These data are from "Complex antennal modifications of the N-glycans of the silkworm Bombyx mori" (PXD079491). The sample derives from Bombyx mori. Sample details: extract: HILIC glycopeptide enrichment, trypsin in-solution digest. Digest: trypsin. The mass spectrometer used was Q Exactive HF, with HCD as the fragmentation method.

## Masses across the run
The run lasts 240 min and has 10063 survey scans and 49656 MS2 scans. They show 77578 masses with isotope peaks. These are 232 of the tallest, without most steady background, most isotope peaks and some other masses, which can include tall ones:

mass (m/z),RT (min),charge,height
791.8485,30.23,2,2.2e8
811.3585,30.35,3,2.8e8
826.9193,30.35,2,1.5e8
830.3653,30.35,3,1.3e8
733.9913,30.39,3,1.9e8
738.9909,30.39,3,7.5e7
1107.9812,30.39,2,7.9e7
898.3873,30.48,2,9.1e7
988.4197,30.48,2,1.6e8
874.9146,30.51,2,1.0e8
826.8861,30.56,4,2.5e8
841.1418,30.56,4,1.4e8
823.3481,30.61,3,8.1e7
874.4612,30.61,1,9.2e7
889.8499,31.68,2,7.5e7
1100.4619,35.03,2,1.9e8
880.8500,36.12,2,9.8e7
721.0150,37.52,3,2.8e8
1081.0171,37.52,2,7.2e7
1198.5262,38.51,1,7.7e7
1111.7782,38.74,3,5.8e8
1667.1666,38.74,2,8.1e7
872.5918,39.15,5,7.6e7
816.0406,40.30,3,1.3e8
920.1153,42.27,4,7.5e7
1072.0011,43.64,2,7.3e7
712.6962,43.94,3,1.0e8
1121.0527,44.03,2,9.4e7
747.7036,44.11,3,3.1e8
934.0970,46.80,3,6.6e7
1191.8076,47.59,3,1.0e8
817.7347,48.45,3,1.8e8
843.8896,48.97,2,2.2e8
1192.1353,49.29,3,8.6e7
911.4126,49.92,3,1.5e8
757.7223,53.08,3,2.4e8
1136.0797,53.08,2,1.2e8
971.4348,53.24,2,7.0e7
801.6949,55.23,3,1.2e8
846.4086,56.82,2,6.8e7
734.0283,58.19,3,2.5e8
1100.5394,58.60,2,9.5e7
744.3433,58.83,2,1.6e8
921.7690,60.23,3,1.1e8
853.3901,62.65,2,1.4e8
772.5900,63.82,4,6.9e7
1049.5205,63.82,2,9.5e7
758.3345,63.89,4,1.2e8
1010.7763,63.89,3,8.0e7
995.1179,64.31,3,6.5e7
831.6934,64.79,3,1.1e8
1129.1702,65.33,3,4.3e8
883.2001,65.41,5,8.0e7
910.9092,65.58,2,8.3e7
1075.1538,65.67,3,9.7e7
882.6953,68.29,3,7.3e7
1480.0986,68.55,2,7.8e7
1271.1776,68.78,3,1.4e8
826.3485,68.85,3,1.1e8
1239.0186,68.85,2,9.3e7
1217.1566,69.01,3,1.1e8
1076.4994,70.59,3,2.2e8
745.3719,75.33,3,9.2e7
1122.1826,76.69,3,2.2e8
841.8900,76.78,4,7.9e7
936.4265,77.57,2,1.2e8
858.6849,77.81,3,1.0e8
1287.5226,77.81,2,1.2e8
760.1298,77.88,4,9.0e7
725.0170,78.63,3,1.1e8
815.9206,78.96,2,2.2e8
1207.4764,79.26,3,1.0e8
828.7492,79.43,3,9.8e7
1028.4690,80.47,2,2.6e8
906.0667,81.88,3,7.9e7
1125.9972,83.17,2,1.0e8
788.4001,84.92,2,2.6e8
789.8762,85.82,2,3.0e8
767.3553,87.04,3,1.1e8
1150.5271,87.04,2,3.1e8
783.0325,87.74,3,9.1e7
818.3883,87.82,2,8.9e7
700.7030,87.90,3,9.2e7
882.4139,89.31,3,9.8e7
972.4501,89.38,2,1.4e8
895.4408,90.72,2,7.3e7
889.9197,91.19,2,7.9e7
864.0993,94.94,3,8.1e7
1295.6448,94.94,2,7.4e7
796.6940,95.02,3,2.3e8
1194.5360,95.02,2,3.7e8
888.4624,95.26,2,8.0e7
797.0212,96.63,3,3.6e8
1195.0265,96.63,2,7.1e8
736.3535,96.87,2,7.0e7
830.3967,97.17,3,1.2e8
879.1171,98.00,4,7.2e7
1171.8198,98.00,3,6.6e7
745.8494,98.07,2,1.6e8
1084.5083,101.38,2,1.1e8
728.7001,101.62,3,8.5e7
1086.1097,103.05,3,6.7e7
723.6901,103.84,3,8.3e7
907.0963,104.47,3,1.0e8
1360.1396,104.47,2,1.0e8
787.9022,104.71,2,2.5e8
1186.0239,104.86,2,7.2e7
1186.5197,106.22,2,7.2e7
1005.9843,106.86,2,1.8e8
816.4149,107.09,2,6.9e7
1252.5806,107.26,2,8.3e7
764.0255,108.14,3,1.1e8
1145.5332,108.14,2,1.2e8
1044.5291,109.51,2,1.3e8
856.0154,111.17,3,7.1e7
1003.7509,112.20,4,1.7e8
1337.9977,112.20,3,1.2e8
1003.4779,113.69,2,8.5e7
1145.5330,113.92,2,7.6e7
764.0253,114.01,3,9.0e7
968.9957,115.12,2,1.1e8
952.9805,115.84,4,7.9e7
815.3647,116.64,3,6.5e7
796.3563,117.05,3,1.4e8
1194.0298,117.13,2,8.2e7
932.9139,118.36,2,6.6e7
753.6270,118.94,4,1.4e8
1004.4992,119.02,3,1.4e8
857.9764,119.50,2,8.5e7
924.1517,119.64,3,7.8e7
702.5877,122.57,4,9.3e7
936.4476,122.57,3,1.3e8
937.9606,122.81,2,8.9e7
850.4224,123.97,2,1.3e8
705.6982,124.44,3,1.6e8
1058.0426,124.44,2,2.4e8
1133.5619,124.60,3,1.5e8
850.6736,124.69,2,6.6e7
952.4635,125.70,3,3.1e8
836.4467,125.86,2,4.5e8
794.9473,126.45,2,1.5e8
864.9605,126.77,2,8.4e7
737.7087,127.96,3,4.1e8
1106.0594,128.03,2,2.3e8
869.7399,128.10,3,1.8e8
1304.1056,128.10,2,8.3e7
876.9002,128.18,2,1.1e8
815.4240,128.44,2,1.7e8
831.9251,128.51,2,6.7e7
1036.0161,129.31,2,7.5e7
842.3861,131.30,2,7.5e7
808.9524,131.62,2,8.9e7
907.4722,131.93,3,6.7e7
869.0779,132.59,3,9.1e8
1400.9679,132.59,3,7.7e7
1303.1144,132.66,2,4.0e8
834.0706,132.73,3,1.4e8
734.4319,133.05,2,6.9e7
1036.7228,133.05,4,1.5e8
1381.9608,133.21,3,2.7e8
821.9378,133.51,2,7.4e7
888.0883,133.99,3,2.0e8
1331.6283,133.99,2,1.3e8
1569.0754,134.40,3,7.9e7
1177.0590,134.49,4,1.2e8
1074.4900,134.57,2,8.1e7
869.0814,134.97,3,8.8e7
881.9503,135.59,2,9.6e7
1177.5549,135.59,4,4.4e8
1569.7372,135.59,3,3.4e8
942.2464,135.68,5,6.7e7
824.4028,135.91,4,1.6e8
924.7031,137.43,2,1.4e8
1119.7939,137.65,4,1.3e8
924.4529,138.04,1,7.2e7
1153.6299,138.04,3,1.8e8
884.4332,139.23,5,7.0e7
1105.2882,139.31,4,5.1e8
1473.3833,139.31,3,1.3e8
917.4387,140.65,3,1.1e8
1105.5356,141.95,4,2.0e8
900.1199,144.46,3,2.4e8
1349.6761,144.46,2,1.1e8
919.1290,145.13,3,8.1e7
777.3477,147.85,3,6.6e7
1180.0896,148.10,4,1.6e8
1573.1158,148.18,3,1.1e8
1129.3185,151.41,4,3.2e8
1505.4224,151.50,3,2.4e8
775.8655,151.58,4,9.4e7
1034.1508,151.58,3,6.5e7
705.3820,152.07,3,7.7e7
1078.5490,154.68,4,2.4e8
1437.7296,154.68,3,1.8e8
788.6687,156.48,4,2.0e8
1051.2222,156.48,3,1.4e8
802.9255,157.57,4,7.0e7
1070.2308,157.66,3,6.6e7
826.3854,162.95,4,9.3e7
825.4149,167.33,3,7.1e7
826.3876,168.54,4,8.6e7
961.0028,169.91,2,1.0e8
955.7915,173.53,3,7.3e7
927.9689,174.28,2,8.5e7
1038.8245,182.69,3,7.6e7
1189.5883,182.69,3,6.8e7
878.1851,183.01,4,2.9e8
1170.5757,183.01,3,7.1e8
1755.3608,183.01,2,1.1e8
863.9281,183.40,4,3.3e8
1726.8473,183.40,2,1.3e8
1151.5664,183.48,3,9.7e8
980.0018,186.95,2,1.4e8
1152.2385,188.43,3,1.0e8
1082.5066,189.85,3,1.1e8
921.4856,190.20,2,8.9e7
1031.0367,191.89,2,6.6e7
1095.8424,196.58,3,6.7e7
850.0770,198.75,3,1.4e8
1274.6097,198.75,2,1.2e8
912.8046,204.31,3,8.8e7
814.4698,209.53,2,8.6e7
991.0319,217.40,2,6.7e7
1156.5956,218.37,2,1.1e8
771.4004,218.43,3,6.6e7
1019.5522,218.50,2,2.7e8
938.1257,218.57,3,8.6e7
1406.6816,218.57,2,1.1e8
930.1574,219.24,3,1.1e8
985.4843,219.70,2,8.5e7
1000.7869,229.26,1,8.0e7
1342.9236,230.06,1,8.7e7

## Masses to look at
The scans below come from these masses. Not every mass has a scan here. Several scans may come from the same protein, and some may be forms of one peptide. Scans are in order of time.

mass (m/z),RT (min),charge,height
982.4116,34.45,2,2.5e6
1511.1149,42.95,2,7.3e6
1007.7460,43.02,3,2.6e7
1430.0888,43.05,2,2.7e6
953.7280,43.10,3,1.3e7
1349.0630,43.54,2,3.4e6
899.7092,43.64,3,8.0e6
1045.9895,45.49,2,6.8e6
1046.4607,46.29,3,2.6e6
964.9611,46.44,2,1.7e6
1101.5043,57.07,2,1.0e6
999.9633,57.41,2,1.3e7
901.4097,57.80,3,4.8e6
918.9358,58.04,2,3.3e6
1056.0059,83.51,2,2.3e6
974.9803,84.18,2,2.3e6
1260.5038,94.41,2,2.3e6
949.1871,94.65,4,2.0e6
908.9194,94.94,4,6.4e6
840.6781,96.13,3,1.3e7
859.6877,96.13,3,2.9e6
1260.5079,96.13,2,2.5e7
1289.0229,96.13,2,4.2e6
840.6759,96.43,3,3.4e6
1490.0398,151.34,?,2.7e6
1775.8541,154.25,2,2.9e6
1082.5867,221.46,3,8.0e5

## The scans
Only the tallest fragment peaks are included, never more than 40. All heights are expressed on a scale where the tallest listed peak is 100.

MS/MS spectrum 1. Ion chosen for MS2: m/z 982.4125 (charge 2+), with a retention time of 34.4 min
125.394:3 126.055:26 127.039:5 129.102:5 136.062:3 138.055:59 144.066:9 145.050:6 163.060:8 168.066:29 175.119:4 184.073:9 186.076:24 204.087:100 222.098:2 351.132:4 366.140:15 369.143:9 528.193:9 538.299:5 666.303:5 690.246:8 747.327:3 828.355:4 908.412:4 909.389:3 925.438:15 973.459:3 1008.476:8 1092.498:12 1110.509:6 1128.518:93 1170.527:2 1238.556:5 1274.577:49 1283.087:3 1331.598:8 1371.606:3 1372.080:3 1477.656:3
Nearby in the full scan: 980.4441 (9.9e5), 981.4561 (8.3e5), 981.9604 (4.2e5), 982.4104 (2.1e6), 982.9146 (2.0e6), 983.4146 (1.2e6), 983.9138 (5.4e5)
Marked peaks: 175.119 is y(1)+ +R, 538.299 is y(4)+ +TYV, 138.055 is oxonium HexNAc fragment, 144.066 is oxonium HexNAc fragment, 168.066 is oxonium HexNAc-2H2O, 186.076 is oxonium HexNAc-H2O, 204.087 is oxonium HexNAc, 366.140 is oxonium HexHexNAc, 528.193 is oxonium Hex2HexNAc, 666.303 is Y2++, 747.327 is Y3++, 828.355 is Y4++, 909.389 is Y5++, 925.438 is Y0+, 1128.518 is Y1+, 1274.577 is Y1+Fuc+, 1331.598 is Y2+, 1477.656 is Y2+Fuc+
Suggested sequence: N[Glycan:HexNAc2Hex3Fuc1]GTDTYVR (fairly confident)
From: Juvenile hormone binding protein (an0147, Q402D6)

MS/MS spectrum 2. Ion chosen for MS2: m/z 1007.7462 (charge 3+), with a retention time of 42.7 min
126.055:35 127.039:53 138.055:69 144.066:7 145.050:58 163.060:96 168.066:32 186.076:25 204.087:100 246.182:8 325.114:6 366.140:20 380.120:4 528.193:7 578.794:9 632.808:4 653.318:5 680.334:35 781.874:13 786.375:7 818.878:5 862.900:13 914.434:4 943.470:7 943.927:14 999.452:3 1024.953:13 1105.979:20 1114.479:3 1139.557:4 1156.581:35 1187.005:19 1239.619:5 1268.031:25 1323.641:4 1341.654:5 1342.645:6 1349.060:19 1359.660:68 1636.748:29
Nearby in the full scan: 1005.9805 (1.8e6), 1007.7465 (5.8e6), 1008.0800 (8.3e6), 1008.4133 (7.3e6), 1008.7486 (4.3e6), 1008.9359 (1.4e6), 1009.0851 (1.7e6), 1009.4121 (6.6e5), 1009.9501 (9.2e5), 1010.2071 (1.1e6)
Marked peaks: 246.182 is y(2)+ +VK, 943.470 is y(8)+, 138.055 is oxonium HexNAc fragment, 144.066 is oxonium HexNAc fragment, 168.066 is oxonium HexNAc-2H2O, 186.076 is oxonium HexNAc-H2O, 204.087 is oxonium HexNAc, 366.140 is oxonium HexHexNAc, 528.193 is oxonium Hex2HexNAc, 578.794 is Y0++, 680.334 is Y1++, 781.874 is Y2++, 862.900 is Y3++, 943.927 is Y4++, 1024.953 is Y5++, 1156.581 is Y0+, 1359.660 is Y1+
Suggested sequence: N[Glycan:HexNAc2Hex9]VTMNHVDVK (fairly confident)
From: procollagen-proline 4-dioxygenase (692683, Q53EK0)

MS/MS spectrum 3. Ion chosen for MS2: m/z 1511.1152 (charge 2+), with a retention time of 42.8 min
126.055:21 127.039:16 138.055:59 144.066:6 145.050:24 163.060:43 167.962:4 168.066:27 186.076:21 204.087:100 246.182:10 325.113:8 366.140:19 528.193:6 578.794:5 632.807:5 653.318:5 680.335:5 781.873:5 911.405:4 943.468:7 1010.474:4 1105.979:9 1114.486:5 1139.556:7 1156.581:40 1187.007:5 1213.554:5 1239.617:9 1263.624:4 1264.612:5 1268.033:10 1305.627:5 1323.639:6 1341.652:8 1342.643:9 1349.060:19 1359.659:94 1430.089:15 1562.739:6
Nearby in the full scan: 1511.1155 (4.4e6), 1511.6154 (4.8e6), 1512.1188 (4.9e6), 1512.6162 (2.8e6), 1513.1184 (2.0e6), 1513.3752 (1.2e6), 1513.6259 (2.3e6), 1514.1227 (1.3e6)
Marked peaks: 246.182 is y(2)+ +VK, 943.468 is y(8)+, 911.405 is b(8)+, 1010.474 is b(9)+ +V, 138.055 is oxonium HexNAc fragment, 144.066 is oxonium HexNAc fragment, 168.066 is oxonium HexNAc-2H2O, 186.076 is oxonium HexNAc-H2O, 204.087 is oxonium HexNAc, 366.140 is oxonium HexHexNAc, 528.193 is oxonium Hex2HexNAc, 578.794 is Y0++, 680.335 is Y1++, 781.873 is Y2++, 1156.581 is Y0+, 1359.659 is Y1+, 1562.739 is Y2+
Suggested sequence: N[Glycan:HexNAc2Hex9]VTMNHVDVK (fairly confident)
From: procollagen-proline 4-dioxygenase (692683, Q53EK0)

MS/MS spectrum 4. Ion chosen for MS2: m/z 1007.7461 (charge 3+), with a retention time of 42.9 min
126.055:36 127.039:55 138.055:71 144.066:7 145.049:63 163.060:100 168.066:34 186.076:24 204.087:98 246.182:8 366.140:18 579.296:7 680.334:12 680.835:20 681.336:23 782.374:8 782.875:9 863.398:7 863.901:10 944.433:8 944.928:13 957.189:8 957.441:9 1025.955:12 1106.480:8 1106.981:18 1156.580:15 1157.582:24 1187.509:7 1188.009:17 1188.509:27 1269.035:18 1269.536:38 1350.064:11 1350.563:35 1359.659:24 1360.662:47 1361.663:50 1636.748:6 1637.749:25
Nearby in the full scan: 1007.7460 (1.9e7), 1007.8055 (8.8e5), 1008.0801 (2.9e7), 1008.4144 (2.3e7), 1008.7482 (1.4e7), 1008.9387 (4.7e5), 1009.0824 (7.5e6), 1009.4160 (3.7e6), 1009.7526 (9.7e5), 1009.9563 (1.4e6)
Marked peaks: none made
Suggested sequence: not identified

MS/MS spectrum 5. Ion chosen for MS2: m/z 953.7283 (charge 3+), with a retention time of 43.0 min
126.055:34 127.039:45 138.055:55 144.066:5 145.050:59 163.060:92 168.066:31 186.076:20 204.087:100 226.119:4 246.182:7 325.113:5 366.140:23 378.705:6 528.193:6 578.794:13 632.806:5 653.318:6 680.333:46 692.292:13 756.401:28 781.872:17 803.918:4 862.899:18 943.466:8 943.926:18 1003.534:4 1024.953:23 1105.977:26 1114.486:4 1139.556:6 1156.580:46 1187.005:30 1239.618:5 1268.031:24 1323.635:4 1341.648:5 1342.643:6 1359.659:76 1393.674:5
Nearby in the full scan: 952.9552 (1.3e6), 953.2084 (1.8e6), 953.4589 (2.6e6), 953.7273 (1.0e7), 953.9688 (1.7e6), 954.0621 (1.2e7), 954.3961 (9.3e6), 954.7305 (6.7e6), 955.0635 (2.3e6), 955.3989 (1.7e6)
Marked peaks: 246.182 is y(2)+ +VK, 943.466 is y(8)+, 138.055 is oxonium HexNAc fragment, 144.066 is oxonium HexNAc fragment, 168.066 is oxonium HexNAc-2H2O, 186.076 is oxonium HexNAc-H2O, 204.087 is oxonium HexNAc, 366.140 is oxonium HexHexNAc, 528.193 is oxonium Hex2HexNAc, 578.794 is Y0++, 680.333 is Y1++, 781.872 is Y2++, 862.899 is Y3++, 943.926 is Y4++, 1024.953 is Y5++, 1156.580 is Y0+, 1359.659 is Y1+
Suggested sequence: N[Glycan:HexNAc2Hex8]VTMNHVDVK (fairly confident)
From: procollagen-proline 4-dioxygenase (692683, Q53EK0)

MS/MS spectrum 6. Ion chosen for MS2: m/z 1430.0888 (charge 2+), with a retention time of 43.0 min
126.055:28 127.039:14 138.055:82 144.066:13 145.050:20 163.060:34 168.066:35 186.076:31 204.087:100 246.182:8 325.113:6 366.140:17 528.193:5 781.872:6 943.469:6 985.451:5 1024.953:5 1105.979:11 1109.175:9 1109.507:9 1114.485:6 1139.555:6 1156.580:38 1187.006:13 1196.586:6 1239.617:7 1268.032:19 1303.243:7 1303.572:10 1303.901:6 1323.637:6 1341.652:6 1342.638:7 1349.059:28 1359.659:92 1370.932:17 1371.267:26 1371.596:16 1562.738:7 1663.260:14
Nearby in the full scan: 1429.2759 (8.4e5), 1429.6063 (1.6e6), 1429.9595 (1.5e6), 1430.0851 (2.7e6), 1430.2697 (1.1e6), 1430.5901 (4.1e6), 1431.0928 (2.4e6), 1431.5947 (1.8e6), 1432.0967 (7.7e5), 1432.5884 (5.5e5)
Marked peaks: 246.182 is y(2)+ +VK, 943.469 is y(8)+, 138.055 is oxonium HexNAc fragment, 144.066 is oxonium HexNAc fragment, 168.066 is oxonium HexNAc-2H2O, 186.076 is oxonium HexNAc-H2O, 204.087 is oxonium HexNAc, 366.140 is oxonium HexHexNAc, 528.193 is oxonium Hex2HexNAc, 781.872 is Y2++, 1024.953 is Y5++, 1156.580 is Y0+, 1359.659 is Y1+, 1562.738 is Y2+
Suggested sequence: N[Glycan:HexNAc2Hex8]VTMNHVDVK (fairly confident)
From: procollagen-proline 4-dioxygenase (692683, Q53EK0)

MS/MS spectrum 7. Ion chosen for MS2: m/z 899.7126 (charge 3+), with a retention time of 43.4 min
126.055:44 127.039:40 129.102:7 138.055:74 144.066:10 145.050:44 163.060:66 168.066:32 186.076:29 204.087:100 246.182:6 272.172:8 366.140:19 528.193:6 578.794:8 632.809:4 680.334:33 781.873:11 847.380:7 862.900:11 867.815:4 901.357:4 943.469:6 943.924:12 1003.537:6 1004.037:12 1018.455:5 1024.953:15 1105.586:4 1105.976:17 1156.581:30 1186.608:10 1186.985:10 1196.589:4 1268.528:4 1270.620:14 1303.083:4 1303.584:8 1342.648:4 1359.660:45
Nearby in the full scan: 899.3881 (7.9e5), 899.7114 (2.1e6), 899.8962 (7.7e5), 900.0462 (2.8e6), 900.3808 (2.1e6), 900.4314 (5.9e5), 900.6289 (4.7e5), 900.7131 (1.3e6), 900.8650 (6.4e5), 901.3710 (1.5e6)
Marked peaks: 246.182 is y(2)+ +VK, 943.469 is y(8)+, 129.102 is y(1)-H2O+, 138.055 is oxonium HexNAc fragment, 144.066 is oxonium HexNAc fragment, 168.066 is oxonium HexNAc-2H2O, 186.076 is oxonium HexNAc-H2O, 204.087 is oxonium HexNAc, 366.140 is oxonium HexHexNAc, 528.193 is oxonium Hex2HexNAc, 578.794 is Y0++, 680.334 is Y1++, 781.873 is Y2++, 862.900 is Y3++, 943.924 is Y4++, 1024.953 is Y5++, 1156.581 is Y0+, 1359.660 is Y1+
Suggested sequence: N[Glycan:HexNAc2Hex7]VTMNHVDVK (fairly confident)
From: procollagen-proline 4-dioxygenase (692683, Q53EK0)

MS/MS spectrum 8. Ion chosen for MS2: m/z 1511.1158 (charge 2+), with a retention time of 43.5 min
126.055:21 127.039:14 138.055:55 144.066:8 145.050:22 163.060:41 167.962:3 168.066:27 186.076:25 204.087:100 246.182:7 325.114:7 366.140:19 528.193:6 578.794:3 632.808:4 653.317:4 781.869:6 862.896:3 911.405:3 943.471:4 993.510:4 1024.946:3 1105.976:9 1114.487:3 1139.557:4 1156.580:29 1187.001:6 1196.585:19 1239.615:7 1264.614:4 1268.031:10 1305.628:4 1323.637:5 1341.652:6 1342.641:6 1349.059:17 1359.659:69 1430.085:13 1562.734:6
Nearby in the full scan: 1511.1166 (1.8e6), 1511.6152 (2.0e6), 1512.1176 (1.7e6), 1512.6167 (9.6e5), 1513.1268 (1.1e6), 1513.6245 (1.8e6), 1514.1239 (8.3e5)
Marked peaks: 246.182 is y(2)+ +VK, 943.471 is y(8)+, 911.405 is b(8)+, 138.055 is oxonium HexNAc fragment, 144.066 is oxonium HexNAc fragment, 168.066 is oxonium HexNAc-2H2O, 186.076 is oxonium HexNAc-H2O, 204.087 is oxonium HexNAc, 366.140 is oxonium HexHexNAc, 528.193 is oxonium Hex2HexNAc, 578.794 is Y0++, 781.869 is Y2++, 862.896 is Y3++, 1024.946 is Y5++, 1156.580 is Y0+, 1359.659 is Y1+, 1562.734 is Y2+
Suggested sequence: N[Glycan:HexNAc2Hex9]VTMNHVDVK (fairly confident)
From: procollagen-proline 4-dioxygenase (692683, Q53EK0)

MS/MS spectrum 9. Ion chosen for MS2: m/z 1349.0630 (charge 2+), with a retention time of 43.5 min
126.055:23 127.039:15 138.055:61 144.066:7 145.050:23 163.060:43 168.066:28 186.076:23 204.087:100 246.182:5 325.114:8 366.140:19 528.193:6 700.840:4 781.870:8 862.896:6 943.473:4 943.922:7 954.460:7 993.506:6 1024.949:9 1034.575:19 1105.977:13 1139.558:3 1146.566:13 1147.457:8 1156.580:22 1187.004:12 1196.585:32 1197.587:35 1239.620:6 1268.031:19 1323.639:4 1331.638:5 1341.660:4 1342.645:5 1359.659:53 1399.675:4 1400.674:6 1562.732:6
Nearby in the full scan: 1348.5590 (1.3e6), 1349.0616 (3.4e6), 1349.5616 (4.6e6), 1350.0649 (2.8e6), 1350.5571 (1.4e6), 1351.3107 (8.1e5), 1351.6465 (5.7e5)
Marked peaks: 246.182 is y(2)+ +VK, 943.473 is y(8)+, 138.055 is oxonium HexNAc fragment, 144.066 is oxonium HexNAc fragment, 168.066 is oxonium HexNAc-2H2O, 186.076 is oxonium HexNAc-H2O, 204.087 is oxonium HexNAc, 366.140 is oxonium HexHexNAc, 528.193 is oxonium Hex2HexNAc, 781.870 is Y2++, 862.896 is Y3++, 943.922 is Y4++, 1024.949 is Y5++, 1156.580 is Y0+, 1359.659 is Y1+, 1562.732 is Y2+
Suggested sequence: N[Glycan:HexNAc2Hex7]VTMNHVDVK (fairly confident)
From: procollagen-proline 4-dioxygenase (692683, Q53EK0)

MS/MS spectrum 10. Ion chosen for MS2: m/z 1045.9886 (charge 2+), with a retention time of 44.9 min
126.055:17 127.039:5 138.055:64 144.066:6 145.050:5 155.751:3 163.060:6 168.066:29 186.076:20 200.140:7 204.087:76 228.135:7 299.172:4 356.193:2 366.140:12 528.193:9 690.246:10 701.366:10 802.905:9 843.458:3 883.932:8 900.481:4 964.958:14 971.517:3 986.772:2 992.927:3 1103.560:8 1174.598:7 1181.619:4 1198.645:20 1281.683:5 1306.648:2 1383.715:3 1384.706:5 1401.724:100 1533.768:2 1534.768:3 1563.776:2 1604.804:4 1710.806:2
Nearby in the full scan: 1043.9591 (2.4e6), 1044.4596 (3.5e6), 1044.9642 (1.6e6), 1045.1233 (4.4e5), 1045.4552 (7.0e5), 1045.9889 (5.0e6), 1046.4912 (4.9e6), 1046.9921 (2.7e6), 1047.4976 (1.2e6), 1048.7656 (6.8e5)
Marked peaks: 843.458 is y(8)+, 900.481 is y(9)+ +G, 971.517 is y(10)+ +A, 228.135 is b(2)+ +NL, 299.172 is b(3)+ +A, 356.193 is b(4)+ +G, 200.140 is a(2)+, 138.055 is oxonium HexNAc fragment, 144.066 is oxonium HexNAc fragment, 168.066 is oxonium HexNAc-2H2O, 186.076 is oxonium HexNAc-H2O, 204.087 is oxonium HexNAc, 366.140 is oxonium HexHexNAc, 528.193 is oxonium Hex2HexNAc, 701.366 is Y1++, 802.905 is Y2++, 883.932 is Y3++, 964.958 is Y4++, 1198.645 is Y0+, 1401.724 is Y1+, 1604.804 is Y2+
Suggested sequence: NLAGPPVN[Glycan:HexNAc2Hex3]STTK (fairly confident)
From: Hemolin (A0A8R2R828)

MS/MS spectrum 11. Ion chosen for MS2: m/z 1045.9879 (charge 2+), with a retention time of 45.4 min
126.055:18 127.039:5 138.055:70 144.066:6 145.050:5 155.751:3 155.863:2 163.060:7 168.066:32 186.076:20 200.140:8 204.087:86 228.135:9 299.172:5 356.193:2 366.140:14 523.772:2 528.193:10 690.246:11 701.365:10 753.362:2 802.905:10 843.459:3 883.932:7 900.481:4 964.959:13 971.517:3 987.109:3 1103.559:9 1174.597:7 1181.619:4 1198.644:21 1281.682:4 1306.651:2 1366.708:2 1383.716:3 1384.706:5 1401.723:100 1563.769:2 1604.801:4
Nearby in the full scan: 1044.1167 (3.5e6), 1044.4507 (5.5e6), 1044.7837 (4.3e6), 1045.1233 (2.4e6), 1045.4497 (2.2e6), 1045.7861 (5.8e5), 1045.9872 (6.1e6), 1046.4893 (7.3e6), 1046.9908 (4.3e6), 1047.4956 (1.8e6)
Marked peaks: 843.459 is y(8)+, 900.481 is y(9)+ +G, 971.517 is y(10)+ +A, 228.135 is b(2)+ +NL, 299.172 is b(3)+ +A, 356.193 is b(4)+ +G, 200.140 is a(2)+, 138.055 is oxonium HexNAc fragment, 144.066 is oxonium HexNAc fragment, 168.066 is oxonium HexNAc-2H2O, 186.076 is oxonium HexNAc-H2O, 204.087 is oxonium HexNAc, 366.140 is oxonium HexHexNAc, 528.193 is oxonium Hex2HexNAc, 701.365 is Y1++, 802.905 is Y2++, 883.932 is Y3++, 964.959 is Y4++, 1198.644 is Y0+, 1401.723 is Y1+, 1604.801 is Y2+
Suggested sequence: NLAGPPVN[Glycan:HexNAc2Hex3]STTK (fairly confident)
From: Hemolin (A0A8R2R828)

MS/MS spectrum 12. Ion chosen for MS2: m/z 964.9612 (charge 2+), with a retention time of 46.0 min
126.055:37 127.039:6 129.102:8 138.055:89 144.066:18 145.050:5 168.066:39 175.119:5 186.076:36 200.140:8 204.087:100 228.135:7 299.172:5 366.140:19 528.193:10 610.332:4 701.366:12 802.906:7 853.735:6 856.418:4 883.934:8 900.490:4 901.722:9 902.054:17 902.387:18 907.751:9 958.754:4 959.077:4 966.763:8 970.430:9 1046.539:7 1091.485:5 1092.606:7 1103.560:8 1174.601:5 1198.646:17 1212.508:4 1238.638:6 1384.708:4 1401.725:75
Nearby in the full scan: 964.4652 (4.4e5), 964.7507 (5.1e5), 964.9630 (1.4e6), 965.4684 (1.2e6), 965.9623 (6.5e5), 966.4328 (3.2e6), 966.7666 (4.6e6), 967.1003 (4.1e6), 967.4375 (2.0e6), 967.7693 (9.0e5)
Marked peaks: none made
Suggested sequence: no confident match

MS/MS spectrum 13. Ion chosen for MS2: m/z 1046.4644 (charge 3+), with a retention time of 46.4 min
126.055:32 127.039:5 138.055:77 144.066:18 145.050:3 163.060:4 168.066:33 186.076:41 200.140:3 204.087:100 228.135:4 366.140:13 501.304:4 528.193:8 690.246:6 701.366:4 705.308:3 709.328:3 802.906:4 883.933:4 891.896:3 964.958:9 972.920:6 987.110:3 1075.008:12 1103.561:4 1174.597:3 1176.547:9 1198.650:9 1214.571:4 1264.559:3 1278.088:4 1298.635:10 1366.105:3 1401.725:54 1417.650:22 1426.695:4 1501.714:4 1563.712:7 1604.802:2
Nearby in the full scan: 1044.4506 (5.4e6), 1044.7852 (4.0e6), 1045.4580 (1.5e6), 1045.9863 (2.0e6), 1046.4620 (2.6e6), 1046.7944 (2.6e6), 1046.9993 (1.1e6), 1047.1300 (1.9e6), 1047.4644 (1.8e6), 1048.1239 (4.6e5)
Marked peaks: none made
Suggested sequence: no peptide assigned

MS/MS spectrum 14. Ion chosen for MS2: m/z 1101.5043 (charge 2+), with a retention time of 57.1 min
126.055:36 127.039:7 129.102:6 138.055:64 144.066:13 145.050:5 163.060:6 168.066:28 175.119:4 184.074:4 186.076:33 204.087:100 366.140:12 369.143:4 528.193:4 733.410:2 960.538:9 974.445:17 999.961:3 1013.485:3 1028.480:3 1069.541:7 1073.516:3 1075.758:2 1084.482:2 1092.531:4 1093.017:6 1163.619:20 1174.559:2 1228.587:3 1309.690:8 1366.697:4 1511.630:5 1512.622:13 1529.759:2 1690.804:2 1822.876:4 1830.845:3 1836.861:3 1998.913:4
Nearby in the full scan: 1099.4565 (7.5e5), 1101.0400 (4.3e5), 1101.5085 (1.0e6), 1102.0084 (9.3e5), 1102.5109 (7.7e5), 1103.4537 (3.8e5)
Marked peaks: none made
Suggested sequence: not identified

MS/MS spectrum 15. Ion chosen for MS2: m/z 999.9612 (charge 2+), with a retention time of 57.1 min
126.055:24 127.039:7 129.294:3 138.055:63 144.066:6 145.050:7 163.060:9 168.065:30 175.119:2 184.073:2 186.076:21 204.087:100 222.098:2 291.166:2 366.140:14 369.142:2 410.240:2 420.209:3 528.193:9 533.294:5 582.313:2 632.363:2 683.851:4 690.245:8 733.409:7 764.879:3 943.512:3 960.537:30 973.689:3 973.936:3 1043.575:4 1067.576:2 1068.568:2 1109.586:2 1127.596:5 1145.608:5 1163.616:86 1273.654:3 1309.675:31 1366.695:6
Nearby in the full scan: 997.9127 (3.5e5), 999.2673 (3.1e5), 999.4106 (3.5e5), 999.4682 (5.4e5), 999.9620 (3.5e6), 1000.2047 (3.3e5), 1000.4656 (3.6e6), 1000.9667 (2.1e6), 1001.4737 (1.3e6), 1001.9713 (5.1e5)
Marked peaks: 291.166 is y(3)+ +GSK, 420.209 is y(4)+ +E, 533.294 is y(5)+ +I, 632.363 is y(6)+ +V, 733.409 is y(7)+ +T, 410.240 is b(4)-H2O+, 138.055 is oxonium HexNAc fragment, 144.066 is oxonium HexNAc fragment, 168.065 is oxonium HexNAc-2H2O, 186.076 is oxonium HexNAc-H2O, 204.087 is oxonium HexNAc, 366.140 is oxonium HexHexNAc, 528.193 is oxonium Hex2HexNAc, 582.313 is Y1++, 683.851 is Y2++, 764.879 is Y3++, 960.537 is Y0+, 1163.616 is Y1+, 1309.675 is Y1+Fuc+, 1366.695 is Y2+
Suggested sequence: N[Glycan:HexNAc2Hex3Fuc1]ITVIEGSK (fairly confident)
From: Hemolin (A0A8R2R828)

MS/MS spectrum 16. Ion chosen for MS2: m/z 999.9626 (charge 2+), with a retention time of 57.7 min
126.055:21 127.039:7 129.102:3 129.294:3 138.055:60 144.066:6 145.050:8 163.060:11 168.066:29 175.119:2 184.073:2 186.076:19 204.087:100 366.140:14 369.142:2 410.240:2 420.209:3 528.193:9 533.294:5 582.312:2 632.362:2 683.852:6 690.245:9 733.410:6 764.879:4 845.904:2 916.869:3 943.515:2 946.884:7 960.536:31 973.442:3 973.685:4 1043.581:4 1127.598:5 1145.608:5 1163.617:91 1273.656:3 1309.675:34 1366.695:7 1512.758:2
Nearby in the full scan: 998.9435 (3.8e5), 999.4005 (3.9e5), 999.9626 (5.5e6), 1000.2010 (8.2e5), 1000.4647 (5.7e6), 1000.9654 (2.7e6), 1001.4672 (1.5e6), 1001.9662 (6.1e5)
Marked peaks: 420.209 is y(4)+, 533.294 is y(5)+ +I, 632.362 is y(6)+ +V, 733.410 is y(7)+ +T, 129.102 is y(1)-H2O+, 410.240 is b(4)-H2O+, 138.055 is oxonium HexNAc fragment, 144.066 is oxonium HexNAc fragment, 168.066 is oxonium HexNAc-2H2O, 186.076 is oxonium HexNAc-H2O, 204.087 is oxonium HexNAc, 366.140 is oxonium HexHexNAc, 528.193 is oxonium Hex2HexNAc, 582.312 is Y1++, 683.852 is Y2++, 764.879 is Y3++, 845.904 is Y4++, 960.536 is Y0+, 1163.617 is Y1+, 1309.675 is Y1+Fuc+, 1366.695 is Y2+, 1512.758 is Y2+Fuc+
Suggested sequence: N[Glycan:HexNAc2Hex3Fuc1]ITVIEGSK (fairly confident)
From: Hemolin (A0A8R2R828)

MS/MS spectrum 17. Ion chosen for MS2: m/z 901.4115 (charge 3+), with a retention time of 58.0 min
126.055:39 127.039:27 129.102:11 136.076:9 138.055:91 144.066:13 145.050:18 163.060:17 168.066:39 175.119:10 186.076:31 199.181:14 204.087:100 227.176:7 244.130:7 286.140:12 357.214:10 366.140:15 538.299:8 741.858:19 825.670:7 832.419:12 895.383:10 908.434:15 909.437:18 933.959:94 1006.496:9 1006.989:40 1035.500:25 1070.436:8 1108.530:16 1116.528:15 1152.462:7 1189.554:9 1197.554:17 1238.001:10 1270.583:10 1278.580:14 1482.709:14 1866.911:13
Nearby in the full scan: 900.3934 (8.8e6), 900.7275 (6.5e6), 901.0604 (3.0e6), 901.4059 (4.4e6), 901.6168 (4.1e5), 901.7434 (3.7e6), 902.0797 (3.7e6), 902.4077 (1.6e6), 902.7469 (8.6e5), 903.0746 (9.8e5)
Marked peaks: 175.119 is y(1)+ +R, 538.299 is y(4)+ +TYV, 286.140 is b(3)+ +LDG, 1108.530 is b(11)-H2O+, 138.055 is oxonium HexNAc fragment, 144.066 is oxonium HexNAc fragment, 168.066 is oxonium HexNAc-2H2O, 186.076 is oxonium HexNAc-H2O, 204.087 is oxonium HexNAc, 366.140 is oxonium HexHexNAc, 832.419 is Y0++, 933.959 is Y1++, 1006.989 is Y1+Fuc++, 1035.500 is Y2++, 1116.528 is Y3++, 1197.554 is Y4++, 1278.580 is Y5++, 1866.911 is Y1+, 136.076 is Y immonium
Suggested sequence: LDGVPEKN[Glycan:HexNAc2Hex3Fuc1]GTDTYVR (fairly confident)
From: Juvenile hormone binding protein (an0147, Q402D6)

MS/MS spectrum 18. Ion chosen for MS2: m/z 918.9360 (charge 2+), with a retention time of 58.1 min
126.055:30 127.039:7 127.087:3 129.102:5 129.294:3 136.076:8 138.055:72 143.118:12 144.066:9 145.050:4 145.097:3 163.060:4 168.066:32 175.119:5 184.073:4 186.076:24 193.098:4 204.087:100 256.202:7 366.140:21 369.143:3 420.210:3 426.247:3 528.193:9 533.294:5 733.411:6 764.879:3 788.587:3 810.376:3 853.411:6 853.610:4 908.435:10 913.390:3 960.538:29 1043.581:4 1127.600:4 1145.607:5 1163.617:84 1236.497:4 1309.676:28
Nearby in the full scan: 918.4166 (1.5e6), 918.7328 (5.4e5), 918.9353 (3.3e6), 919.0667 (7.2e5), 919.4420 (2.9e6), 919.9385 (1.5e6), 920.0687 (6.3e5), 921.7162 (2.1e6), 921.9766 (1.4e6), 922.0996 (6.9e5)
Marked peaks: 420.210 is y(4)+, 533.294 is y(5)+ +I, 733.411 is y(7)+ +TV, 129.102 is y(1)-H2O+, 138.055 is oxonium HexNAc fragment, 144.066 is oxonium HexNAc fragment, 168.066 is oxonium HexNAc-2H2O, 186.076 is oxonium HexNAc-H2O, 204.087 is oxonium HexNAc, 366.140 is oxonium HexHexNAc, 528.193 is oxonium Hex2HexNAc, 764.879 is Y3++, 960.538 is Y0+, 1163.617 is Y1+, 1309.676 is Y1+Fuc+
Suggested sequence: N[Glycan:HexNAc2Hex2Fuc1]ITVIEGSK (fairly confident)
From: Hemolin (A0A8R2R828)

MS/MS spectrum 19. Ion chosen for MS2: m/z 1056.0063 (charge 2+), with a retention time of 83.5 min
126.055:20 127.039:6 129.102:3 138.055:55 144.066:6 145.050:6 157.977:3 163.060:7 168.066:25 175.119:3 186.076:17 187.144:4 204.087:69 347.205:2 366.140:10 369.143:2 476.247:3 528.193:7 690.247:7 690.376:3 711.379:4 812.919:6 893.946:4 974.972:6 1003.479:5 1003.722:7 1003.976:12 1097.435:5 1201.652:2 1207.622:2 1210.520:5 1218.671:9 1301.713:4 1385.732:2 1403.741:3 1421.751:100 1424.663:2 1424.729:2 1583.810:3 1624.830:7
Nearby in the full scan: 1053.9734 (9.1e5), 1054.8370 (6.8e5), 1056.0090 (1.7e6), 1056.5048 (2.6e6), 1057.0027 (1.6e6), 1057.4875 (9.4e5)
Marked peaks: 175.119 is y(1)+ +R, 347.205 is y(3)+ +AT, 476.247 is y(4)+ +E, 690.376 is y(6)+ +TI, 187.144 is a(2)+, 138.055 is oxonium HexNAc fragment, 144.066 is oxonium HexNAc fragment, 168.066 is oxonium HexNAc-2H2O, 186.076 is oxonium HexNAc-H2O, 204.087 is oxonium HexNAc, 366.140 is oxonium HexHexNAc, 528.193 is oxonium Hex2HexNAc, 711.379 is Y1++, 812.919 is Y2++, 893.946 is Y3++, 974.972 is Y4++, 1218.671 is Y0+, 1421.751 is Y1+, 1624.830 is Y2+
Suggested sequence: TISNLTIEATR with an N-glycan of about 892 Da, composition not settled (fairly confident)
From: Hemolin (A0A8R2R828)

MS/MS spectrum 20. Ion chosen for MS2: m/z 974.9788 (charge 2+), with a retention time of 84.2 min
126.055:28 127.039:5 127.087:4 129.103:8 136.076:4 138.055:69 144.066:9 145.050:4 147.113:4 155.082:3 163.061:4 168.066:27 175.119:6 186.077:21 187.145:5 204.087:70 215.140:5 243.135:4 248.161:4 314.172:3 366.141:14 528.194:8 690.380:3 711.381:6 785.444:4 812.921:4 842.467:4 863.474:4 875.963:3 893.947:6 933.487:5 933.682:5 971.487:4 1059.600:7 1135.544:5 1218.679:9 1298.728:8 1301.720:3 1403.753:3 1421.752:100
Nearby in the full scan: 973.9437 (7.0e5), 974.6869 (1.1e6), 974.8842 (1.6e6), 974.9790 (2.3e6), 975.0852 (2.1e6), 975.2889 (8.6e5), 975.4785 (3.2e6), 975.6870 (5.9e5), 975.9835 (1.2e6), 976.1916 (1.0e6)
Marked peaks: 175.119 is y(1)+ +R, 690.380 is y(6)+, 215.140 is b(2)+ +TI, 785.444 is y(7)-H2O+, 187.145 is a(2)+, 138.055 is oxonium HexNAc fragment, 144.066 is oxonium HexNAc fragment, 168.066 is oxonium HexNAc-2H2O, 186.077 is oxonium HexNAc-H2O, 204.087 is oxonium HexNAc, 366.141 is oxonium HexHexNAc, 528.194 is oxonium Hex2HexNAc, 711.381 is Y1++, 812.921 is Y2++, 893.947 is Y3++, 1218.679 is Y0+, 1421.752 is Y1+, 243.135 is internal IE, 314.172 is internal IEA
Suggested sequence: TISNLTIEATR plus an N-glycan near 730 Da; its composition is open (fairly confident)
From: Hemolin (A0A8R2R828)

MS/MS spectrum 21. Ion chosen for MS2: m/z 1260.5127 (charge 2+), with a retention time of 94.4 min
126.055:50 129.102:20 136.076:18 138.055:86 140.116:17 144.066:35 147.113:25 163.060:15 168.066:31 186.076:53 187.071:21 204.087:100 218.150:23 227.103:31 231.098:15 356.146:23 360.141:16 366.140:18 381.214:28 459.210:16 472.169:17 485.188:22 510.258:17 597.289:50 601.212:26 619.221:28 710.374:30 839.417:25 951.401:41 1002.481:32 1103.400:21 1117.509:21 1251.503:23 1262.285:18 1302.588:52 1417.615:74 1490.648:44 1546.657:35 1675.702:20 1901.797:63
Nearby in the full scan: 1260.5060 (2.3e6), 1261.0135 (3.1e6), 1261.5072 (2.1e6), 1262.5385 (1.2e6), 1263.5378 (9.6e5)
Marked peaks: 147.113 is y(1)+ +K, 218.150 is y(2)+ +A, 381.214 is y(3)+ +Y, 510.258 is y(4)+ +E, 597.289 is y(5)+ +S, 710.374 is y(6)+ +L, 839.417 is y(7)+ +E, 1002.481 is y(8)+ +Y, 1117.509 is y(9)+ +D, 1302.588 is y(11)+ +GQ, 1417.615 is y(12)+ +D, 1546.657 is y(13)+ +E, 1675.702 is y(14)+ +E, 1901.797 is y(16)+ +PE, 951.401 is y(16)++, 187.071 is b(2)+ +GE, 619.221 is b(6)+, 1103.400 is b(10)+, 129.102 is y(1)-H2O+, 472.169 is b(5)-H2O+, 601.212 is b(6)-H2O+, 1251.503 is precursor-H2O++, 227.103 is internal EP, 231.098 is internal ET, 356.146 is internal EPE, 459.210 is internal ELSE, 485.188 is internal EPEE, 136.076 is Y immonium
Suggested sequence: GETSDEPEEEDGQDYELSEYAK (confident)
From: procollagen-proline 4-dioxygenase (692683, Q53EK0)

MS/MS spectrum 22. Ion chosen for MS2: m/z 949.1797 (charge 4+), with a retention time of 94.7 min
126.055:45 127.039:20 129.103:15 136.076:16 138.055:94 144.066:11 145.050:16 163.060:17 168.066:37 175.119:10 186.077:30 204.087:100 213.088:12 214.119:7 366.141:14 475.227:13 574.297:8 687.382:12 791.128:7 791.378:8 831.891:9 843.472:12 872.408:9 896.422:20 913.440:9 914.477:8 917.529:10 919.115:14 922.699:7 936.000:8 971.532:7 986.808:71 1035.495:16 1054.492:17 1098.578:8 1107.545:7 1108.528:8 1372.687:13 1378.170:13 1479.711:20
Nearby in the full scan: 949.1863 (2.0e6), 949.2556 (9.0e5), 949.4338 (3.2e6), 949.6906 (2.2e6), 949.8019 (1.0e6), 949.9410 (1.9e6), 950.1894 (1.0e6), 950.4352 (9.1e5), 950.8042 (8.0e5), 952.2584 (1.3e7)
Marked peaks: none made
Suggested sequence: none found

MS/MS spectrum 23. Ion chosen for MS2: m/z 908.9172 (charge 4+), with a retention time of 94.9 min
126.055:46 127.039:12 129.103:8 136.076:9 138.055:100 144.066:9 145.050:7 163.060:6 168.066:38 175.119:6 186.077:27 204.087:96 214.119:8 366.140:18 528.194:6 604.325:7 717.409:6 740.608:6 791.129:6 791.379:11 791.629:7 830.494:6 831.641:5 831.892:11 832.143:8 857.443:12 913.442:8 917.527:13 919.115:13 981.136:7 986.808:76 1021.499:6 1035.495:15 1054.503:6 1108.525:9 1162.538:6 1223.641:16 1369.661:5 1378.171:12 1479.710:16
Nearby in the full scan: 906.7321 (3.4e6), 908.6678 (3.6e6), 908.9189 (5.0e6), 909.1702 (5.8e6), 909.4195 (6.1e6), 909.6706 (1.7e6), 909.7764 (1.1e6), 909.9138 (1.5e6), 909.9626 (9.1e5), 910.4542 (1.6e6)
Marked peaks: 175.119 is y(1)+ +R, 604.325 is y(5)+, 717.409 is y(6)+ +I, 830.494 is y(7)+ +L, 917.527 is y(8)+ +S, 1021.499 is y(18)++, 214.119 is b(2)+ +VN, 138.055 is oxonium HexNAc fragment, 144.066 is oxonium HexNAc fragment, 168.066 is oxonium HexNAc-2H2O, 186.077 is oxonium HexNAc-H2O, 204.087 is oxonium HexNAc, 366.140 is oxonium HexHexNAc, 528.194 is oxonium Hex2HexNAc, 791.129 is Y2++++, 831.641 is Y3++++, 919.115 is Y0+++, 986.808 is Y1+++, 1035.495 is Y1+Fuc+++, 1054.503 is Y2+++, 1108.525 is Y3+++, 1162.538 is Y4+++, 1378.171 is Y0++, 1479.710 is Y1++, 136.076 is Y immonium, 791.379 is Y2++++ M+1, 791.629 is Y2++++ M+2, 831.892 is Y3++++ M+1, 832.143 is Y3++++ M+2
Suggested sequence: VNVN[Glycan:HexNAc2Hex2Fuc1]DTAHYQGGTTDQHSLIIMNAR via the M+1 peak (fairly confident)
From: Hemolin (A0A8R2R828)

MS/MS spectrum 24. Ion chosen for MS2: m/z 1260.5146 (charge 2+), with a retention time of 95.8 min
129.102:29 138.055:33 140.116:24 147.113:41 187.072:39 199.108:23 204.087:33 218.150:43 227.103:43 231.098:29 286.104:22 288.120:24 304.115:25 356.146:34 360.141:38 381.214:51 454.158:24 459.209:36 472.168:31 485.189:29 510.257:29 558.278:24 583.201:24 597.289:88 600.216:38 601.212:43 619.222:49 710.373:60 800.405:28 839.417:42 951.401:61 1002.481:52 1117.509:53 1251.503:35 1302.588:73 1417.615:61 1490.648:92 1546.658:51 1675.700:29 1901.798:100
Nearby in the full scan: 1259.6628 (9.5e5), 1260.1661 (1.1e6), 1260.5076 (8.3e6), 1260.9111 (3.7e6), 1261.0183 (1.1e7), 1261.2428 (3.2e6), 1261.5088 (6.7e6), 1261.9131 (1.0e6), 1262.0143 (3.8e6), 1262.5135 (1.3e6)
The same precursor as scan 21. Recurring here: that scan's y(8)+, y(9)+, y(11)+, y(12)+, y(13)+, y(14)+, y(16)+ and y(16)++.
Marked peaks: 147.113 is y(1)+ +K, 218.150 is y(2)+ +A, 381.214 is y(3)+ +Y, 510.257 is y(4)+ +E, 597.289 is y(5)+ +S, 710.373 is y(6)+ +L, 839.417 is y(7)+ +E, 1002.481 is y(8)+ +Y, 1117.509 is y(9)+ +D, 1302.588 is y(11)+ +GQ, 1417.615 is y(12)+ +D, 1546.658 is y(13)+ +E, 1675.700 is y(14)+ +E, 1901.798 is y(16)+ +PE, 951.401 is y(16)++, 187.072 is b(2)+ +GE, 288.120 is b(3)+ +T, 619.222 is b(6)+ +SDE, 129.102 is y(1)-H2O+, 472.168 is b(5)-H2O+, 601.212 is b(6)-H2O+, 1251.503 is precursor-H2O++, 199.108 is internal EP-CO, 227.103 is internal EP, 231.098 is internal ET, 286.104 is internal TSD-H2O, 304.115 is internal TSD, 356.146 is internal EPE, 459.209 is internal ELSE, 485.189 is internal EPEE, 600.216 is internal PEEED
Suggested sequence: GETSDEPEEEDGQDYELSEYAK (confident)
From: procollagen-proline 4-dioxygenase (692683, Q53EK0)

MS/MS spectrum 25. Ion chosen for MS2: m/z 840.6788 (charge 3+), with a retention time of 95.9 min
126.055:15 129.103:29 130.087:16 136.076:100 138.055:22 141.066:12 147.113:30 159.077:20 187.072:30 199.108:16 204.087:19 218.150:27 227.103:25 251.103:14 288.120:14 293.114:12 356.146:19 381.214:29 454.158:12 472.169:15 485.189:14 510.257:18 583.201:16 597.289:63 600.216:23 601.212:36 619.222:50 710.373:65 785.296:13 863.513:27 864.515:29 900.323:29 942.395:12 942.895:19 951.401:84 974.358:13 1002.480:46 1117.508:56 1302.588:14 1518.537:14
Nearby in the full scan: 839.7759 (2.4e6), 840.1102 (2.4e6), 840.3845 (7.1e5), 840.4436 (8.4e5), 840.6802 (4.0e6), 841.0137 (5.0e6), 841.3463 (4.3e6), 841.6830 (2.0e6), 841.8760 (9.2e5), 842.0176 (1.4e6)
The same neutral mass as scan 24, at another charge and at about the same time. The peaks in common include scan 24's y(3)+, y(4)+, y(5)+, y(6)+, y(8)+, y(9)+, y(11)+ and y(16)++.
Marked peaks: 147.113 is y(1)+ +K, 218.150 is y(2)+ +A, 381.214 is y(3)+ +Y, 510.257 is y(4)+ +E, 597.289 is y(5)+ +S, 710.373 is y(6)+ +L, 1002.480 is y(8)+ +YE, 1117.508 is y(9)+ +D, 1302.588 is y(11)+ +GQ, 951.401 is y(16)++, 187.072 is b(2)+ +GE, 288.120 is b(3)+ +T, 619.222 is b(6)+ +SDE, 974.358 is b(9)+ +PEE, 1518.537 is b(14)+, 129.103 is y(1)-H2O+, 130.087 is y(1)-NH3+, 942.395 is y(16)-H2O++, 942.895 is y(16)-NH3++, 472.169 is b(5)-H2O+, 601.212 is b(6)-H2O+, 159.077 is a(2)+, 199.108 is internal EP-CO, 227.103 is internal EP, 293.114 is internal YE, 356.146 is internal EPE, 485.189 is internal EPEE, 600.216 is internal PEEED, 136.076 is Y immonium
Suggested sequence: GETSDEPEEEDGQDYELSEYAK (confident)
From: procollagen-proline 4-dioxygenase (692683, Q53EK0)

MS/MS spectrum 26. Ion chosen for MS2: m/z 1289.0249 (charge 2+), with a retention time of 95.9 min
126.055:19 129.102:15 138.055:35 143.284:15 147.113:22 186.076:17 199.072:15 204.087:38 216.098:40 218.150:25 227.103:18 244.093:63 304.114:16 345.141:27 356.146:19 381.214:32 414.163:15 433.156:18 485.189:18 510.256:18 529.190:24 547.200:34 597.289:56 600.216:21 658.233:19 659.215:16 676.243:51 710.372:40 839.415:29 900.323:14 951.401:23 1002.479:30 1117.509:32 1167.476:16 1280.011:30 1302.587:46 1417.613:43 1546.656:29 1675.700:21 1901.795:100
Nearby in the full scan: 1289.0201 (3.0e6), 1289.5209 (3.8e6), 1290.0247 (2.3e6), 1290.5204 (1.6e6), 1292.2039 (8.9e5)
Relative to scan 24, the neutral mass is about 57.02 Da heavier. Shared peaks include that scan's y(8)+, y(9)+, y(11)+, y(12)+, y(13)+, y(14)+, y(16)+ and y(16)++. Shifted by that mass: that scan's b(2)+ to 244.093, b(3)+ to 345.141, b(6)+ to 676.243.
Marked peaks: 147.113 is y(1)+ +K, 218.150 is y(2)+ +A, 381.214 is y(3)+ +Y, 510.256 is y(4)+ +E, 597.289 is y(5)+ +S, 710.372 is y(6)+ +L, 839.415 is y(7)+ +E, 1002.479 is y(8)+ +Y, 1117.509 is y(9)+ +D, 1302.587 is y(11)+ +GQ, 1417.613 is y(12)+ +D, 1546.656 is y(13)+ +E, 1675.700 is y(14)+ +E, 1901.795 is y(16)+ +PE, 951.401 is y(16)++, 1167.476 is y(20)++, 244.093 is b(2)+ +[Carbamidomethyl]-GE, 345.141 is b(3)+ +T, 547.200 is b(5)+ +SD, 676.243 is b(6)+ +E, 129.102 is y(1)-H2O+, 414.163 is b(4)-H2O+, 529.190 is b(5)-H2O+, 658.233 is b(6)-H2O+, 216.098 is a(2)+, 1280.011 is precursor-H2O++, 227.103 is internal EP, 304.114 is internal TSD, 356.146 is internal EPE, 433.156 is internal ETSD, 485.189 is internal EPEE, 600.216 is internal PEEED
Suggested sequence: [Carbamidomethyl]-GETSDEPEEEDGQDYELSEYAK (tentative) or GE[Carbamidomethyl]TSDEPEEEDGQDYELSEYAK (doubtful)
From: procollagen-proline 4-dioxygenase (692683, Q53EK0), if the peptide is right

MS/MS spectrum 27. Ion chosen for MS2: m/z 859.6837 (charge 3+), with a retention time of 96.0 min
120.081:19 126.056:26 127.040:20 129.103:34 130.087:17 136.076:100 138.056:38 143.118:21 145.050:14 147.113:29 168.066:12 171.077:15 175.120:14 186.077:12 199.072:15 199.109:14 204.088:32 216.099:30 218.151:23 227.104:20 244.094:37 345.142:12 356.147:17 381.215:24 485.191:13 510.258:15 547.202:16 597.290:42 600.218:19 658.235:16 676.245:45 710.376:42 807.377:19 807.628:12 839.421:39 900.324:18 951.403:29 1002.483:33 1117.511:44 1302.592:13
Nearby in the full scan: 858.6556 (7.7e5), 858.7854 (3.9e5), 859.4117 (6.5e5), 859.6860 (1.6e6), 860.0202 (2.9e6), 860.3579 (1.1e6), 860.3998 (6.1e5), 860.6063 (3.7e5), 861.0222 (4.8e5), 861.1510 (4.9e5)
Compared with scan 24, this peptide measures about 57.01 Da heavier. Recurring here: that scan's y(4)+, y(5)+, y(6)+, y(7)+, y(8)+, y(9)+, y(11)+ and y(16)++. Moved by the same mass: scan 24's b(2)+ to 244.094, b(3)+ to 345.142, b(6)+ to 676.245.
Marked peaks: 147.113 is y(1)+ +K, 218.151 is y(2)+ +A, 381.215 is y(3)+ +Y, 510.258 is y(4)+ +E, 597.290 is y(5)+ +S, 710.376 is y(6)+ +L, 839.421 is y(7)+ +E, 1002.483 is y(8)+ +Y, 1117.511 is y(9)+ +D, 1302.592 is y(11)+ +GQ, 951.403 is y(16)++, 244.094 is b(2)+ +[Carbamidomethyl]-GE, 345.142 is b(3)+ +T, 547.202 is b(5)+ +SD, 676.245 is b(6)+ +E, 129.103 is y(1)-H2O+, 130.087 is y(1)-NH3+, 658.235 is b(6)-H2O+, 216.099 is a(2)+, 199.109 is internal EP-CO, 227.104 is internal EP, 356.147 is internal EPE, 485.191 is internal EPEE, 600.218 is internal PEEED, 136.076 is Y immonium
Suggested sequence: [Carbamidomethyl]-GETSDEPEEEDGQDYELSEYAK (leaning)
From: procollagen-proline 4-dioxygenase (692683, Q53EK0), if the peptide is right

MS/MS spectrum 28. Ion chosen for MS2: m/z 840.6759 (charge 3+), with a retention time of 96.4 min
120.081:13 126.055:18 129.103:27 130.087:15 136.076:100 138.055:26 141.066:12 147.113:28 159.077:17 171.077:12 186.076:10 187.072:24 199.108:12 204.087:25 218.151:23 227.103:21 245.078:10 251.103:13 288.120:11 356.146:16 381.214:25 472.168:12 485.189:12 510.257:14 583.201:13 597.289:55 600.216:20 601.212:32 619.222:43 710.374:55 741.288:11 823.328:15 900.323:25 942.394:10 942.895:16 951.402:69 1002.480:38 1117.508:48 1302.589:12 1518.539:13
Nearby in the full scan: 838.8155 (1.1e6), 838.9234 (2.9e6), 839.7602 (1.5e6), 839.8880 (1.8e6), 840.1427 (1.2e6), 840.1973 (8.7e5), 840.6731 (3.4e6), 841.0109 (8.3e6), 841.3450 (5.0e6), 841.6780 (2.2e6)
The same neutral mass as scan 21, at another charge, but 2 min later. Shared peaks include that scan's y(3)+, y(4)+, y(5)+, y(6)+, y(8)+, y(9)+, y(11)+ and y(16)++.
Marked peaks: 147.113 is y(1)+ +K, 218.151 is y(2)+ +A, 381.214 is y(3)+ +Y, 510.257 is y(4)+ +E, 597.289 is y(5)+ +S, 710.374 is y(6)+ +L, 1002.480 is y(8)+ +YE, 1117.508 is y(9)+ +D, 1302.589 is y(11)+ +GQ, 951.402 is y(16)++, 187.072 is b(2)+ +GE, 288.120 is b(3)+ +T, 619.222 is b(6)+ +SDE, 1518.539 is b(14)+, 129.103 is y(1)-H2O+, 130.087 is y(1)-NH3+, 942.394 is y(16)-H2O++, 942.895 is y(16)-NH3++, 472.168 is b(5)-H2O+, 601.212 is b(6)-H2O+, 159.077 is a(2)+, 199.108 is internal EP-CO, 227.103 is internal EP, 245.078 is internal DE, 356.146 is internal EPE, 485.189 is internal EPEE, 600.216 is internal PEEED, 136.076 is Y immonium
Suggested sequence: GETSDEPEEEDGQDYELSEYAK (confident)
From: procollagen-proline 4-dioxygenase (692683, Q53EK0)

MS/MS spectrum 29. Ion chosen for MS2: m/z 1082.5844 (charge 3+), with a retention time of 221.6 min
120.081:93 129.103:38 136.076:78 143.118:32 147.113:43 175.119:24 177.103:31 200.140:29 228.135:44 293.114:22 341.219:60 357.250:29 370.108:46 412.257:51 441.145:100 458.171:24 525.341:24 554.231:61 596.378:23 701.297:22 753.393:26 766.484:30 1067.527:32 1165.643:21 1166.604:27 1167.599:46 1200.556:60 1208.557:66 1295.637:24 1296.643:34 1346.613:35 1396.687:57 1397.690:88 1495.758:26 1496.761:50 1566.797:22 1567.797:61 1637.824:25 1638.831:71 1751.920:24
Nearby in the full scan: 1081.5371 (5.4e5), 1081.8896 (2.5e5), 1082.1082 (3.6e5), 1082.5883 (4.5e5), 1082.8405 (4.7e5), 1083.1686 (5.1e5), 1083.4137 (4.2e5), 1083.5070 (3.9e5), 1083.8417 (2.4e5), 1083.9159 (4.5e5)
Marked peaks: 175.119 is y(1)+ +R, 228.135 is b(2)+ +LN, 341.219 is b(3)+ +L, 1167.599 is b(11)+, 1296.643 is b(12)+ +E, 200.140 is a(2)+
Suggested sequence: LNLEQLNEAAAEQVRGHLRAAVDNVVAGMR via the M+1 peak (doubtful)

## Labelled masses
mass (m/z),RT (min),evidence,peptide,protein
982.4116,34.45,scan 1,N[Glycan:HexNAc2Hex3Fuc1]GTDTYVR,Juvenile hormone binding protein (Q402D6)
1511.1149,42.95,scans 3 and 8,N[Glycan:HexNAc2Hex9]VTMNHVDVK,procollagen-proline 4-dioxygenase (Q53EK0)
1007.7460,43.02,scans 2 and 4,N[Glycan:HexNAc2Hex9]VTMNHVDVK,procollagen-proline 4-dioxygenase (Q53EK0)
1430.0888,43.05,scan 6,N[Glycan:HexNAc2Hex8]VTMNHVDVK,procollagen-proline 4-dioxygenase (Q53EK0)
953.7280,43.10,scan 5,N[Glycan:HexNAc2Hex8]VTMNHVDVK,procollagen-proline 4-dioxygenase (Q53EK0)
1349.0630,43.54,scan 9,N[Glycan:HexNAc2Hex7]VTMNHVDVK,procollagen-proline 4-dioxygenase (Q53EK0)
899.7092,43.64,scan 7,N[Glycan:HexNAc2Hex7]VTMNHVDVK,procollagen-proline 4-dioxygenase (Q53EK0)
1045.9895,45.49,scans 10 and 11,NLAGPPVN[Glycan:HexNAc2Hex3]STTK,Hemolin (A0A8R2R828)
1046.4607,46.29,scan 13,unassigned,-
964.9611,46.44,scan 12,unassigned,-
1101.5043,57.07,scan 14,unassigned,-
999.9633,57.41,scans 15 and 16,N[Glycan:HexNAc2Hex3Fuc1]ITVIEGSK,Hemolin (A0A8R2R828)
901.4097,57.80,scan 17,LDGVPEKN[Glycan:HexNAc2Hex3Fuc1]GTDTYVR,Juvenile hormone binding protein (Q402D6)
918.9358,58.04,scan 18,N[Glycan:HexNAc2Hex2Fuc1]ITVIEGSK,Hemolin (A0A8R2R828)
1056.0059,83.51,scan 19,"TISNLTIEATR with an N-glycan of about 892 Da, composition not settled",Hemolin (A0A8R2R828)
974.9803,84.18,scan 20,TISNLTIEATR carrying about 730 Da of N-glycan of unsettled composition,Hemolin (A0A8R2R828)
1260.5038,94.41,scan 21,GETSDEPEEEDGQDYELSEYAK,procollagen-proline 4-dioxygenase (Q53EK0)
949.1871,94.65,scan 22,unassigned,-
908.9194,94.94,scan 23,VNVN[Glycan:HexNAc2Hex2Fuc1]DTAHYQGGTTDQHSLIIMNAR via the M+1 peak,Hemolin (A0A8R2R828)
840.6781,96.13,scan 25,GETSDEPEEEDGQDYELSEYAK,procollagen-proline 4-dioxygenase (Q53EK0)
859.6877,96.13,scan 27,[Carbamidomethyl]-GETSDEPEEEDGQDYELSEYAK (uncertain),"procollagen-proline 4-dioxygenase (Q53EK0), if the peptide is right"
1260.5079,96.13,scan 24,GETSDEPEEEDGQDYELSEYAK,procollagen-proline 4-dioxygenase (Q53EK0)
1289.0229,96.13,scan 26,[Carbamidomethyl]-GETSDEPEEEDGQDYELSEYAK (uncertain),"procollagen-proline 4-dioxygenase (Q53EK0), if the peptide is right"
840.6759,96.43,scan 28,GETSDEPEEEDGQDYELSEYAK,procollagen-proline 4-dioxygenase (Q53EK0)
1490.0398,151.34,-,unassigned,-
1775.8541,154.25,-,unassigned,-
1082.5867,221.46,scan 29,LNLEQLNEAAAEQVRGHLRAAVDNVVAGMR via the M+1 peak (only a guess),-

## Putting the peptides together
- Scans 1 and 17: 2 peptides of Juvenile hormone binding protein (an0147, Q402D6). These scans cover residues 156-170 of its 249 residues.
- Scans 2, 3, 5, 6, 7, 8, 9, 21, 24, 25 and 28: 2 peptides of procollagen-proline 4-dioxygenase (692683, Q53EK0). These scans cover residues 112-121 and 267-288 of its 550 residues. Scans 26 and 27 may belong here too.
- Scans 10, 11, 15, 16, 18, 19, 20 and 23: 4 peptides of Hemolin (A0A8R2R828). These scans cover residues 142-152, 196-204, 230-254 and 583-594 of its 1723 residues.